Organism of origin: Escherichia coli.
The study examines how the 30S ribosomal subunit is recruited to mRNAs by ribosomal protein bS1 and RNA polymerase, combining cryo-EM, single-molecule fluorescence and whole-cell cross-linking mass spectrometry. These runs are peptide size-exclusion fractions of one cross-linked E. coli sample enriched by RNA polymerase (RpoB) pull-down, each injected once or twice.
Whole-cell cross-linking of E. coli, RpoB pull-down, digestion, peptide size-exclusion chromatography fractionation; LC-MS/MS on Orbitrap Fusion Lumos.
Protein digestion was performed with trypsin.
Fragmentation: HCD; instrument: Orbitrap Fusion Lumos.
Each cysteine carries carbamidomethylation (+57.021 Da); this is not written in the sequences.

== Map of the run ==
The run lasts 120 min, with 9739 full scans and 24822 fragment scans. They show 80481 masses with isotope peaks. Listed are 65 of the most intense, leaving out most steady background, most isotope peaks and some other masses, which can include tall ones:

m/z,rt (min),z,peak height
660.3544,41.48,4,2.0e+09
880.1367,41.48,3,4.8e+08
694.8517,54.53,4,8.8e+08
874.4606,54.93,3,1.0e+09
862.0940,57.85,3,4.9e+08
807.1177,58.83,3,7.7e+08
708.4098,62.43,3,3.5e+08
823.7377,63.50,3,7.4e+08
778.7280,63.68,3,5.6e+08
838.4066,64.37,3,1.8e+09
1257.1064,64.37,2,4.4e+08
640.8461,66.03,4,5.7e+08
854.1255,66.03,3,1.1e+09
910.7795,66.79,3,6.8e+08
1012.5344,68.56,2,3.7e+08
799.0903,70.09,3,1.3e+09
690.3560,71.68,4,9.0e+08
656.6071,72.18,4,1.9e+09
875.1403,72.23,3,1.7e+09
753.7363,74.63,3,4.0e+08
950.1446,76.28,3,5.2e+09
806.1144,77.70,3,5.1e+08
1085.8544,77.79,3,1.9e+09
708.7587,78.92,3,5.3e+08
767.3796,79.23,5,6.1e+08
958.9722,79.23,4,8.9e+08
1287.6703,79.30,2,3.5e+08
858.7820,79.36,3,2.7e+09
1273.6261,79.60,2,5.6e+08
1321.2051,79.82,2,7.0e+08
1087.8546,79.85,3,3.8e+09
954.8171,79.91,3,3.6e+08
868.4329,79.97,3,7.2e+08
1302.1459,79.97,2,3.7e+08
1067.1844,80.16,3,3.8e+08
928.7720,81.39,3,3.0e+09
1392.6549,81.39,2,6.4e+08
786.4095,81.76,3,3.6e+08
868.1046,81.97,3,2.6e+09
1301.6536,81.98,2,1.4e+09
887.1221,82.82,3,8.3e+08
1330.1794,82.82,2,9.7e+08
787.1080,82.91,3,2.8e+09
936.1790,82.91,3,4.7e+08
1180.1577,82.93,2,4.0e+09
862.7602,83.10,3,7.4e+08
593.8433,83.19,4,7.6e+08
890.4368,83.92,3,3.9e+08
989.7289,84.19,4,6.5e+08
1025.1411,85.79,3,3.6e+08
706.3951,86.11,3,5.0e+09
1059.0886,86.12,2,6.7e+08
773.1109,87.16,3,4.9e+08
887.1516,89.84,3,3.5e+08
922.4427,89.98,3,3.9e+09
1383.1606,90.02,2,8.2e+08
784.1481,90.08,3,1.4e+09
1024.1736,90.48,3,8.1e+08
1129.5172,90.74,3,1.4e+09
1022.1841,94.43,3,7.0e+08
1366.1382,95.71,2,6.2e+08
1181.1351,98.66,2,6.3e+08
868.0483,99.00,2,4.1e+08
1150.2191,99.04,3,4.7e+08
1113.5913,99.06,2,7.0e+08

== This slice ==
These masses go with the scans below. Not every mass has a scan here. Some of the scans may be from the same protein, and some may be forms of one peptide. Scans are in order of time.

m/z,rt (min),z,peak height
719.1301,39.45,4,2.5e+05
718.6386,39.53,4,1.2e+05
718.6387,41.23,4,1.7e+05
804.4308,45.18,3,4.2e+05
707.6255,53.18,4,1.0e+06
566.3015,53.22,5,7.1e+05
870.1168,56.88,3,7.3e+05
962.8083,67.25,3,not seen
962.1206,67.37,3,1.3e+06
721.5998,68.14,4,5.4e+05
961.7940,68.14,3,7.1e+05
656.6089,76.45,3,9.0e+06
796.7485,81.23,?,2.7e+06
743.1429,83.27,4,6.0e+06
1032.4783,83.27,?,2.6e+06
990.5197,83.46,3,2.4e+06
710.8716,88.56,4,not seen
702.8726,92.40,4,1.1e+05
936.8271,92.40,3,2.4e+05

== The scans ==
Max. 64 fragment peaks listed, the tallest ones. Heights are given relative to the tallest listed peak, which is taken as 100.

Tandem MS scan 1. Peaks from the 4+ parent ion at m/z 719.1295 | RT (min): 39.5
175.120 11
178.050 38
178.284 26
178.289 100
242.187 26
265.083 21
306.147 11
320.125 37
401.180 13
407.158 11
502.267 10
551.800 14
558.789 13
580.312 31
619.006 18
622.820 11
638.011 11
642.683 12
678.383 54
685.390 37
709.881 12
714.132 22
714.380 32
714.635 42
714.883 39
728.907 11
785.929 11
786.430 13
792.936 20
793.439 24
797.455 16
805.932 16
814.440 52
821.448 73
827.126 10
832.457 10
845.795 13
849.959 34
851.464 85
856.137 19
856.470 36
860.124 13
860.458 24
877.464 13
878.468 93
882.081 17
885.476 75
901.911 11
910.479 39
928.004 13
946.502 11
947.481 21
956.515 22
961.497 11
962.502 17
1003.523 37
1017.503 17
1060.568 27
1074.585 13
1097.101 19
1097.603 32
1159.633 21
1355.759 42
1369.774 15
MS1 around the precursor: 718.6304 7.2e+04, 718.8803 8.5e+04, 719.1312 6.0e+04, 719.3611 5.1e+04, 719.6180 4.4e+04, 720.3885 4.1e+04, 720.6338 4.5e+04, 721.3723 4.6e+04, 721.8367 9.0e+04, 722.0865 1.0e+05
Peak annotations: -
Peptide matches: not identified

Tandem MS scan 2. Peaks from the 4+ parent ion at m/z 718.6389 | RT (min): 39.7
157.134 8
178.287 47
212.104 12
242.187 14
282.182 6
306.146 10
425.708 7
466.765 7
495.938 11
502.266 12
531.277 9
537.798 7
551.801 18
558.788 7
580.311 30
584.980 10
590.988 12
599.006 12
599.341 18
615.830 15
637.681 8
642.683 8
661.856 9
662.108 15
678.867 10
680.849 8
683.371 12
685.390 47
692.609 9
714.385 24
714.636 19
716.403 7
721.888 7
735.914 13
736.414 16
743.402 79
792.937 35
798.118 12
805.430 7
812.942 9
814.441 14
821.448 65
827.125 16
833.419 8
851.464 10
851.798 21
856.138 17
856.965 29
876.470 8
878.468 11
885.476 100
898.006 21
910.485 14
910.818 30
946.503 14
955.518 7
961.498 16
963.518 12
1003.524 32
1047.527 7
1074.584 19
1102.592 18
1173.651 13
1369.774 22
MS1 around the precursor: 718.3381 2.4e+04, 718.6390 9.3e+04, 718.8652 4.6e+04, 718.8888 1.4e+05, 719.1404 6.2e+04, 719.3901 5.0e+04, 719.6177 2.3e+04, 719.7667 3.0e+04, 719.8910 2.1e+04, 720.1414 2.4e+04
Peak annotations: -
Peptide matches: none found

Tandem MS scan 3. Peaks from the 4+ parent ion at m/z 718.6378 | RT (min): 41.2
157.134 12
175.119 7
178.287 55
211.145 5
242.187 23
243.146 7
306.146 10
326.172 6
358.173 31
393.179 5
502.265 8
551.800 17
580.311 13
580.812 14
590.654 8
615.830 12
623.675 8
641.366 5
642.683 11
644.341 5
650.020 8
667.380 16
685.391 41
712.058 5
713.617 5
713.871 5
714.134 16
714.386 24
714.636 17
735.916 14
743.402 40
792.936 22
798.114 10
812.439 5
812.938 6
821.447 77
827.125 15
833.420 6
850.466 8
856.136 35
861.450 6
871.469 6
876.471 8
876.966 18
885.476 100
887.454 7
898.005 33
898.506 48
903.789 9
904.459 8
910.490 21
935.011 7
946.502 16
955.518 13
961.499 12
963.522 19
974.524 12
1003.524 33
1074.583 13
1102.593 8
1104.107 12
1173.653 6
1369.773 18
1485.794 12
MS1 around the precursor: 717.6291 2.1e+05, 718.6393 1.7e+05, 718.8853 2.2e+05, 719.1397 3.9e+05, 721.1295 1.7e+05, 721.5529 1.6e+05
Peak annotations:
mz,ion
175.119,y1
242.187,IK internal
306.146,b3
393.179,b4
502.265,b11++
551.800,b12++
580.311,b13++
580.812,b13++ iso1
590.654,y17+++
615.830,b14++
623.675,y18+++
642.683,y19+++
644.341,b15++
685.391,y12++
714.134,prec-H2O++++
714.386,prec-NH3++++
714.636,prec-NH3++++ iso1
735.916,y13++
792.936,y14++
798.114,y24+++
812.439,y15-H2O++
812.938,y15-NH3++
821.447,y15++
827.125,y25+++
833.420,b9
856.136,y26+++
876.471,y17-H2O++
876.966,y17-NH3++
885.476,y17++
910.490,y27+++
935.011,y18++
946.502,b10
961.499,y8
963.522,y19++
1003.524,b11
1074.583,y9
1102.593,b12
1104.107,y22++
1173.653,y10
1369.773,y12
Peptide matches: {"AAYSSGKPAIGVGAGNTPVVIDE[Methyl]TADIKR": "45%", "AAYSSGKPAIGVGAGNTPVVID[Methyl]ETADIKR": "20%", "AAYSSGKPAIGVGAGNTPVVIDETAD[Methyl]IKR": "20%", "AAYSSGKPAIGVGAGNTPVVIDETADIK[Methyl]R": "5%"}

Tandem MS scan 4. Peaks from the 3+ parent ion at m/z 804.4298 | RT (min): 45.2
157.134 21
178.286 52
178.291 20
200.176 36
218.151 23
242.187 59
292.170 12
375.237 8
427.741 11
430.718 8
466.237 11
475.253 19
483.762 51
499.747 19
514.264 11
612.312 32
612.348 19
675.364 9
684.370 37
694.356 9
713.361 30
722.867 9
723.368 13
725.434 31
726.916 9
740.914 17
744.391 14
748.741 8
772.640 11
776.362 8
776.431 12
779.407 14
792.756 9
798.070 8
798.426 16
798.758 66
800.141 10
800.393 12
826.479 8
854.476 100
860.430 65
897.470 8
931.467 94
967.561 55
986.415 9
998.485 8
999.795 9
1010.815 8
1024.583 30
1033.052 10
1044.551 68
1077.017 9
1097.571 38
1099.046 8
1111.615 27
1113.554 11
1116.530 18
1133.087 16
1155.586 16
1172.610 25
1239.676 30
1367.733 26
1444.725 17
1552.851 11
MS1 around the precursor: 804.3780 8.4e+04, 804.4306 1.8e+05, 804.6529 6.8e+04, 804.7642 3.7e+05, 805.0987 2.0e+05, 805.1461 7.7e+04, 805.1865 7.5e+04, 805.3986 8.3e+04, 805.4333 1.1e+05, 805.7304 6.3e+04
Peak annotations:
mz,ion
218.151,y2
427.741,b7++
430.718,y7++
466.237,y8++
475.253,y4
514.264,y9-NH3++
612.312,y5
612.348,b5
675.364,b12-H2O++
684.370,b12++
694.356,y12++
713.361,y6
722.867,y13++
723.368,y13++ iso1
725.434,b6
740.914,b13++
776.431,b14++
779.407,y14++
798.426,prec-H2O+++
798.758,prec-NH3+++
826.479,a7
854.476,b7
860.430,y7
931.467,y8
967.561,b8
1024.583,b9
1033.052,b18++
1044.551,y9
1097.571,b19++
1111.615,b10
1133.087,b20++
1155.586,y10-NH3
1172.610,y10
1239.676,b11
1367.733,b12
1444.725,y13
Peptide matches: {"VRDQLLEIGSQQLAFTHQEAK": "99%"}

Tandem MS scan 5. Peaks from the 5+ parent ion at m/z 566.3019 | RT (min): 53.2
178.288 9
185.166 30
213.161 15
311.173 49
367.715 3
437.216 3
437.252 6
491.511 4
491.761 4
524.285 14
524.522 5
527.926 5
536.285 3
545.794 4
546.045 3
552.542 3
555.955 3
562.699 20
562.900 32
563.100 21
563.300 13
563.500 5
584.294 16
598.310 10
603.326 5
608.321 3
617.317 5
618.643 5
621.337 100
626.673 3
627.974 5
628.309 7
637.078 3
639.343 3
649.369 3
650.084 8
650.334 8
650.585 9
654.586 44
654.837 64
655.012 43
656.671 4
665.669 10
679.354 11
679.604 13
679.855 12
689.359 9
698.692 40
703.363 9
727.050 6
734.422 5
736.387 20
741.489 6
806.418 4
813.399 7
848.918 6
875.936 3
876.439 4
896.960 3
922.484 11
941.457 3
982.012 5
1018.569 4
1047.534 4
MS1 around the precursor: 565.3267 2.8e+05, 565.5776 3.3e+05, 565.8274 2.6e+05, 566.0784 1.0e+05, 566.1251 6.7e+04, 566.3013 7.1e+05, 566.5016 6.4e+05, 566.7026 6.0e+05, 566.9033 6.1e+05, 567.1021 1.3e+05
Peak annotations:
mz,ion
185.166,a2
213.161,b2
311.173,y5++
367.715,y6++
437.216,ADHL internal
437.252,y3
524.285,y4
536.285,b5
562.699,prec-H2O^5
562.900,prec-NH3^5
563.100,prec-NH3^5 iso1
563.300,prec-NH3^5 iso2
563.500,prec-NH3^5 iso3
598.310,b18+++
603.326,y5-H2O
621.337,y5
649.369,b6
650.334,y12-NH3++
655.012,b20+++
665.669,y19+++
698.692,b21+++
727.050,y21+++
734.422,y6
736.387,b22+++
813.399,y15++
848.918,y16++
896.960,b18++
922.484,y8
982.012,b20++
1018.569,b10
1047.534,b21++
Peptide matches: {"LVADHLIAANLAGHDSHGIGMIPSYVR": "99%"}

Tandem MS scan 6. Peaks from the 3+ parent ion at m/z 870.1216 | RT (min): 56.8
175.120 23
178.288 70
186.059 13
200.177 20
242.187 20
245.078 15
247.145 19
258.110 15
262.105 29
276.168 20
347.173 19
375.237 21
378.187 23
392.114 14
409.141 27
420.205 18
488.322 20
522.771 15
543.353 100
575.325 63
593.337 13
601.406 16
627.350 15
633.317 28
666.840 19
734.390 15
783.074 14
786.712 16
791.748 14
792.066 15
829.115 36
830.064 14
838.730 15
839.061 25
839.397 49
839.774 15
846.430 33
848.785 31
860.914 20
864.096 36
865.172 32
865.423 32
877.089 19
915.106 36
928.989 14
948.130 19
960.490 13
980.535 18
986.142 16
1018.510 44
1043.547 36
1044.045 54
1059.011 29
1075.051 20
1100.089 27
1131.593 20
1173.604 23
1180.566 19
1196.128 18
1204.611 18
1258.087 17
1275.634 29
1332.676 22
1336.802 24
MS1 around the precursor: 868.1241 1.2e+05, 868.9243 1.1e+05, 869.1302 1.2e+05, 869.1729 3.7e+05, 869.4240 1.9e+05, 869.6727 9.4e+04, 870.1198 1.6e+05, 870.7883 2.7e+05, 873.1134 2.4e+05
Peak annotations:
mz,ion
175.120,y1
347.173,b3
522.771,y8++
848.785,prec-CH4SO+++
980.535,y8-CH4SO
1018.510,y16++
1075.051,y17++
1131.593,y18++
Peptide matches: {"AFQLINEQHLEQLPM[Oxidation]HEFLVR": "90%"}

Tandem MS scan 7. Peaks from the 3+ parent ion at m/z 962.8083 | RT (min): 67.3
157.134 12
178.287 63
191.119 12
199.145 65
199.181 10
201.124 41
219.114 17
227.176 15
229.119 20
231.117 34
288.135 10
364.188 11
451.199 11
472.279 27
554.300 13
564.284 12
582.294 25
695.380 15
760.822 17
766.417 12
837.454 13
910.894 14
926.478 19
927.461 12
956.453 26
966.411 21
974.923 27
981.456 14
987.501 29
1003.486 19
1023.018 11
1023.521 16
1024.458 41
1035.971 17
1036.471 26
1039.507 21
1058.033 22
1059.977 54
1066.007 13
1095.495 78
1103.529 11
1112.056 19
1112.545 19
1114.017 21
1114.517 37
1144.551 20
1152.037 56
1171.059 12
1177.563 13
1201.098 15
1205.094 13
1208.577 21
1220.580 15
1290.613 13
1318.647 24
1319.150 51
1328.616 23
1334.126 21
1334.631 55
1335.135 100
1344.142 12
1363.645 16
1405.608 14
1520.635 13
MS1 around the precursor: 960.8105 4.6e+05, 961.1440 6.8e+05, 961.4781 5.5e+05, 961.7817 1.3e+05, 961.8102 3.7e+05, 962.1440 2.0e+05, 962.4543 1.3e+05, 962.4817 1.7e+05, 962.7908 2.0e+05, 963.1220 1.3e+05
Peak annotations:
mz,ion
191.119,a2
219.114,b2
288.135,b3-H2O
364.188,SYL internal
451.199,b4-H2O
554.300,a5
564.284,b5-H2O
582.294,b5
695.380,b6
760.822,y13++
766.417,b7
837.454,b8
910.894,y16++
956.453,prec-NH3+++
966.411,y17-NH3++
974.923,y17++
1024.458,y18++
1059.977,y19++
1095.495,y20++
1152.037,y21++
1208.577,y22++
1405.608,y12
1520.635,y13
Peptide matches: {"FASYLIAAVQQATN[Deamidated]GHCAICETMAQK picked at isotope +2": "85%"}

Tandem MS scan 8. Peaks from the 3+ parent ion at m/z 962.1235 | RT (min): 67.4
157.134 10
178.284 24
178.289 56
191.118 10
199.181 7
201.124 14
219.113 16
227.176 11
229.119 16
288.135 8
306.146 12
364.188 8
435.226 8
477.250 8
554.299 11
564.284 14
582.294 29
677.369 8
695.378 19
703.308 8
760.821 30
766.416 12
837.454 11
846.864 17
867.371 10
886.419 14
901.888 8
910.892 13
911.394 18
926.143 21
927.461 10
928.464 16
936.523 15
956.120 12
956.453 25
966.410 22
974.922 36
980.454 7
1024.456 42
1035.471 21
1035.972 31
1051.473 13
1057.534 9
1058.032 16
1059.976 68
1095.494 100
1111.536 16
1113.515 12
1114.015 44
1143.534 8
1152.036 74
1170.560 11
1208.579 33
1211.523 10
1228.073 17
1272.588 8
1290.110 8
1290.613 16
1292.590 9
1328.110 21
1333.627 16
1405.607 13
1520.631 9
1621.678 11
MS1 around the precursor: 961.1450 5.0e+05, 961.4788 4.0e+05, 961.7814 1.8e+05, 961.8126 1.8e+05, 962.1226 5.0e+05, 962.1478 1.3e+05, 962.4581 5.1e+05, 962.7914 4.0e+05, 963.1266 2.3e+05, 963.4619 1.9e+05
Peak annotations:
mz,ion
191.118,a2
199.181,LI-CO internal
219.113,b2
227.176,LI internal
288.135,b3-H2O
306.146,b3
364.188,SYL internal
435.226,ASYL internal
477.250,y4
554.299,a5
564.284,b5-H2O
582.294,b5
677.369,b6-H2O
695.378,b6
703.308,y12++
760.821,y13++
766.416,b7
837.454,b8
846.864,y15++
867.371,y7
901.888,y16-H2O++
910.892,y16++
911.394,y16++ iso1
936.523,b9
956.120,prec-H2O+++
956.453,prec-NH3+++
966.410,y17-NH3++
974.922,y17++
980.454,y8
1024.456,y18++
1059.976,y19++
1095.494,y20++
1152.036,y21++
1208.579,y22++
1211.523,y10
1290.110,y23++
1290.613,y23++ iso1
1333.627,y24++
1405.607,y12
1520.631,y13
1621.678,y14
Peptide matches: {"FASYLIAAVQQATN[Deamidated]GHCAICETMAQK": "99%"}

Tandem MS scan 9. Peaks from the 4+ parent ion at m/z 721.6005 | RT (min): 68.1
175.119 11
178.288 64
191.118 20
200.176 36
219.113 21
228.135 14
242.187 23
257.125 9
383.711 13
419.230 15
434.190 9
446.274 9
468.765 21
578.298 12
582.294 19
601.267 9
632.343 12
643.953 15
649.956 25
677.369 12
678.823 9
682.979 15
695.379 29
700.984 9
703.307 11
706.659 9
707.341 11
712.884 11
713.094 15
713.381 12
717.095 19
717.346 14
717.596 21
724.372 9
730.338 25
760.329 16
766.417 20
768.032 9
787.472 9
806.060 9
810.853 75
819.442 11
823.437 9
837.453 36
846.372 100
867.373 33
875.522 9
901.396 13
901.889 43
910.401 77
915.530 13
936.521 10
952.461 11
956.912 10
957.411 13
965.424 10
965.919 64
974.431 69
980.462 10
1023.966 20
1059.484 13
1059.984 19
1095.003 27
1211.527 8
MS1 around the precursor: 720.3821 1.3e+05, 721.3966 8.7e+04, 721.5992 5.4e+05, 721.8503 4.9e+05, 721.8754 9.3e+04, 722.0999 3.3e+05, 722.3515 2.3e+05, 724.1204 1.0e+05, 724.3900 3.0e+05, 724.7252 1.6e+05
Relative to scan 8, the neutral mass is about 0.98 Da lighter. Shared peaks include that scan's b6, b7, b8, b9, y7, y8, y10 and y12++. Moved by the same mass, divided by the ion's charge: scan 8's y13++ to 760.329, y15++ to 846.372, y16++ to 910.401, y17++ to 974.431, y18++ to 1023.966.
Peak annotations:
mz,ion
191.118,a2
219.113,b2
228.135,VQ internal
257.125,QQ internal
434.190,y7++
578.298,y5
582.294,b5
649.956,y17+++
677.369,b6-H2O
682.979,y18+++
695.379,b6
703.307,y12++
706.659,y19+++
707.341,y6
717.095,prec-H2O++++
717.346,prec-NH3++++
717.596,prec-NH3++++ iso1
730.338,y20+++
760.329,y13++
766.417,b7
768.032,y21+++
810.853,y14++
819.442,b8-H2O
837.453,b8
846.372,y15++
867.373,y7
901.396,y16-H2O++
901.889,y16-NH3++
910.401,y16++
936.521,b9
952.461,b18++
965.424,y17-H2O++
965.919,y17-NH3++
974.431,y17++
980.462,y8
1023.966,y18++
1059.484,y19++
1059.984,y19++ iso1
1095.003,y20++
1211.527,y10
Peptide matches: {"FASYLIAAVQQATNGHCAICETMAQK": "99%"}

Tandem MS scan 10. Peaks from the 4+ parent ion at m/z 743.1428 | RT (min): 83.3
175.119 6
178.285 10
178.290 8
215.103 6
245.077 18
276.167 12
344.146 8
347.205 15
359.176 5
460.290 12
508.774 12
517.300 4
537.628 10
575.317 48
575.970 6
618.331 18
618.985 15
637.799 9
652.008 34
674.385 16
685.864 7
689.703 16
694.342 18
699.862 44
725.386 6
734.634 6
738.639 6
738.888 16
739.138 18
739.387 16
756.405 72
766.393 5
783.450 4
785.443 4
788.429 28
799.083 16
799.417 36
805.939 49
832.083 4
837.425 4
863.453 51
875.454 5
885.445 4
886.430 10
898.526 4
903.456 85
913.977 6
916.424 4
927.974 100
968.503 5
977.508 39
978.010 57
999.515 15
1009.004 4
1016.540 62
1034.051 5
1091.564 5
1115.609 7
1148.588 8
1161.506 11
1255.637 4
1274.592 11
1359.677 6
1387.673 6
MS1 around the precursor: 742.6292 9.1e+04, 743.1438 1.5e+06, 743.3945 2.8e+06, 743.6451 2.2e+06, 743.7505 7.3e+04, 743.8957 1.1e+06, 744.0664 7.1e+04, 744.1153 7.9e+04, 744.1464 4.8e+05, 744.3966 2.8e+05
Peak annotations:
mz,ion
175.119,y1
215.103,VD internal
245.077,DE internal
276.167,y2
344.146,VDE internal
347.205,y3
460.290,y4
508.774,y9++
517.300,b10++
537.628,b15+++
575.317,y5
575.970,b16+++
618.331,b12++
618.985,b17+++
652.008,b18+++
674.385,y6
689.703,b19+++
699.862,b13++
738.639,prec-H2O++++
738.888,prec-NH3++++
739.138,prec-NH3++++ iso1
739.387,prec-NH3++++ iso2
756.405,b14++
783.450,b8
788.429,y7
799.083,b22+++
799.417,b22+++ iso1
805.939,b15++
837.425,b23+++
863.453,b16++
885.445,y8-H2O
886.430,y8-NH3
903.456,y8
927.974,b17++
968.503,b18-H2O++
977.508,b18++
978.010,b18++ iso1
999.515,y9-NH3
1016.540,y9
1034.051,b19++
1091.564,b20++
1115.609,y10
1148.588,b21++
1255.637,b23++
1359.677,y12
Peptide matches: {"RLAGINASHLSDYLVDEVLDNVDLATR": "99%"}

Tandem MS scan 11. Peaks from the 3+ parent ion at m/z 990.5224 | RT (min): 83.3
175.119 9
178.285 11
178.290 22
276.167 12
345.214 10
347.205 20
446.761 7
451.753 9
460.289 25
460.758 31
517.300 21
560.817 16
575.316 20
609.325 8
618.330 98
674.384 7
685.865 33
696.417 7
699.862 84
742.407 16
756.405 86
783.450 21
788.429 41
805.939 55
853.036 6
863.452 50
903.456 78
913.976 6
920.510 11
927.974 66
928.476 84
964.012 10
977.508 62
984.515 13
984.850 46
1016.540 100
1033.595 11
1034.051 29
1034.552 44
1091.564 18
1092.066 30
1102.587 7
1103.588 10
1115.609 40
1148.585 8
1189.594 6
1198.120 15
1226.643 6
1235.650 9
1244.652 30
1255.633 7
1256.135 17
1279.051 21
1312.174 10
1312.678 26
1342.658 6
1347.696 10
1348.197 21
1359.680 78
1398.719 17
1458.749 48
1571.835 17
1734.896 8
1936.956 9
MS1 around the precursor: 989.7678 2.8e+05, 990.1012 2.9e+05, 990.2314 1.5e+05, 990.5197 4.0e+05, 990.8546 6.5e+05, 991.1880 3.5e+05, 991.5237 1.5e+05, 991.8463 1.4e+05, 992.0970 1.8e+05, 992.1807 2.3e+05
Same neutral mass as scan 10, in a different charge state and at about the same time. Recurring here: scan 10's y4, y5, y6, y7, y8, y9, y10 and y12.
Peak annotations:
mz,ion
175.119,y1
276.167,y2
347.205,y3
451.753,b9-H2O++
460.289,y4
460.758,b9++
517.300,b10++
560.817,b11++
575.316,y5
609.325,b12-H2O++
618.330,b12++
674.384,y6
696.417,b7
699.862,b13++
756.405,b14++
783.450,b8
788.429,y7
805.939,b15++
863.452,b16++
903.456,y8
920.510,b9
927.974,b17++
928.476,b17++ iso1
977.508,b18++
984.515,prec-H2O+++
984.850,prec-NH3+++
1016.540,y9
1033.595,b10
1034.051,b19++
1034.552,b19++ iso1
1091.564,b20++
1092.066,b20++ iso1
1115.609,y10
1148.585,b21++
1198.120,b22++
1226.643,y11-H2O
1235.650,b12
1244.652,y11
1255.633,b23++
1256.135,b23++ iso1
1312.174,b24++
1312.678,b24++ iso1
1342.658,y12-NH3
1347.696,b25++
1348.197,b25++ iso1
1359.680,y12
1398.719,b13
1458.749,y13
1571.835,y14
1734.896,y15
1936.956,y17
Peptide matches: {"RLAGINASHLSDYLVDEVLDNVDLATR": "99%"}

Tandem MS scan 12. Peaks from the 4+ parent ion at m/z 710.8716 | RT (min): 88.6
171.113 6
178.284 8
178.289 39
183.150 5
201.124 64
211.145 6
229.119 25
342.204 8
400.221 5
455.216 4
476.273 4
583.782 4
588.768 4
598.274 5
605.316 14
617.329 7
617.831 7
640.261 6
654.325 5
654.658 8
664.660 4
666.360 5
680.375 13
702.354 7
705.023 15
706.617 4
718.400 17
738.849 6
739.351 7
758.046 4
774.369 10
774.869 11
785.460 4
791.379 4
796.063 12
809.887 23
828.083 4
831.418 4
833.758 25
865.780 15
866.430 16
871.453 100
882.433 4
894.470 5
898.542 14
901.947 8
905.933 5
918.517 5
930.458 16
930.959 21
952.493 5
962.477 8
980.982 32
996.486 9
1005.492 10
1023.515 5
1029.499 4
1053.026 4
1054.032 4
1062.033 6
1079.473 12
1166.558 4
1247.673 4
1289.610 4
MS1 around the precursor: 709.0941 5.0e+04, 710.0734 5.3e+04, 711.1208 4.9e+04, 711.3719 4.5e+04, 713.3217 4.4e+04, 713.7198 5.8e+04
Peak annotations:
mz,ion
201.124,a2
229.119,b2
342.204,b3
476.273,y4
605.316,y5
706.617,prec-NH3++++
718.400,y6
758.046,y19+++
796.063,y20+++
833.758,y21+++
871.453,y22+++
918.517,y8
996.486,b17-H2O++
1005.492,b17++
1023.515,y17-H2O++
1053.026,b18-H2O++
1062.033,b18++
1247.673,y11
Peptide matches: {"DILLNHAW[Dioxidation]SLFNHSELSLLEESLK": "35%"}

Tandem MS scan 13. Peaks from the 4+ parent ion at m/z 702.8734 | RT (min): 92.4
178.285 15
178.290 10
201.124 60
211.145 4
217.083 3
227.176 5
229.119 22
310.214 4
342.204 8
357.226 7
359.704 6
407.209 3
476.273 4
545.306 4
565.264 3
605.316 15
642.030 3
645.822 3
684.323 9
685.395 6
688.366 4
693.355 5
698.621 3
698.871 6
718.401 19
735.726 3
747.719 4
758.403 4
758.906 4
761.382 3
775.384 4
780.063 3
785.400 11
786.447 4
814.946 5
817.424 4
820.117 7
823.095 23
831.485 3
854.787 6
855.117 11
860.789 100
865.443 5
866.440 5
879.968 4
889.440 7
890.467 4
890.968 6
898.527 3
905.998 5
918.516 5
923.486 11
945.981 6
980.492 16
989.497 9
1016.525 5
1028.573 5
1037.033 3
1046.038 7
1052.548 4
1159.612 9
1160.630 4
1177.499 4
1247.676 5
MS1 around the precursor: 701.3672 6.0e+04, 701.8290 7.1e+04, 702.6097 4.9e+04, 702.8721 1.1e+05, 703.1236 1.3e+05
Peak annotations:
mz,ion
201.124,a2
217.083,SE internal
227.176,IL internal
229.119,b2
342.204,b3
359.704,y6++
476.273,y4
605.316,y5
698.621,prec-NH3++++
698.871,prec-NH3++++ iso1
718.401,y6
785.400,y20+++
823.095,y21+++
831.485,y7
860.789,y22+++
879.968,y15++
889.440,b15++
918.516,y8
923.486,y16++
945.981,b16++
980.492,b17-H2O++
989.497,b17++
1016.525,y17++
1037.033,b18-H2O++
1046.038,b18++
1247.676,y11
Peptide matches: {"DILLNHAWSLFNHSELSLLEESLK": "99%"}

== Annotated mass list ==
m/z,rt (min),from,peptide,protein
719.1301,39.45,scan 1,unassigned,-
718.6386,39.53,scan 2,unassigned,-
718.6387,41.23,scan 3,AAYSSGKPAIGVGAGNTPVVIDE[Methyl]TADIKR (site uncertain),adhE
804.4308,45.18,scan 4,VRDQLLEIGSQQLAFTHQEAK,malT
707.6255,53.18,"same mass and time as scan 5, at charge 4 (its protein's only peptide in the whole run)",LVADHLIAANLAGHDSHGIGMIPSYVR,hcxB (rests on one peptide)
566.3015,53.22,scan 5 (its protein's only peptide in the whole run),LVADHLIAANLAGHDSHGIGMIPSYVR,hcxB (rests on one peptide)
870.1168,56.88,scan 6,AFQLINEQHLEQLPM[Oxidation]HEFLVR,malT
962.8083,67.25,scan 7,FASYLIAAVQQATN[Deamidated]GHCAICETMAQK picked at isotope +2,malT
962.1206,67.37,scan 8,FASYLIAAVQQATN[Deamidated]GHCAICETMAQK,malT
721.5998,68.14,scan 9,FASYLIAAVQQATNGHCAICETMAQK,malT
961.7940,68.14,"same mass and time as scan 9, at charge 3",FASYLIAAVQQATNGHCAICETMAQK,malT
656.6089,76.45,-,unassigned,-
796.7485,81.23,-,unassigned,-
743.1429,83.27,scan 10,RLAGINASHLSDYLVDEVLDNVDLATR,malT
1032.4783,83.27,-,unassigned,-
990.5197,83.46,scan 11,RLAGINASHLSDYLVDEVLDNVDLATR,malT
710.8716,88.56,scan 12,DILLNHAW[Dioxidation]SLFNHSELSLLEESLK (only a guess),"malT, if the peptide is right"
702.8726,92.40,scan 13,DILLNHAWSLFNHSELSLLEESLK,malT
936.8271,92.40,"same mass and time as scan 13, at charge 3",DILLNHAWSLFNHSELSLLEESLK,malT

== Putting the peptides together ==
- Scans 4, 6, 7, 8, 9, 10, 11 and 13: 5 peptides of HTH-type transcriptional regulator MalT (malT, Q8X701). These scans cover residues 74-99, 172-192, 242-268, 375-398 and 554-574 of its 901 residues. Scan 12 may belong here too.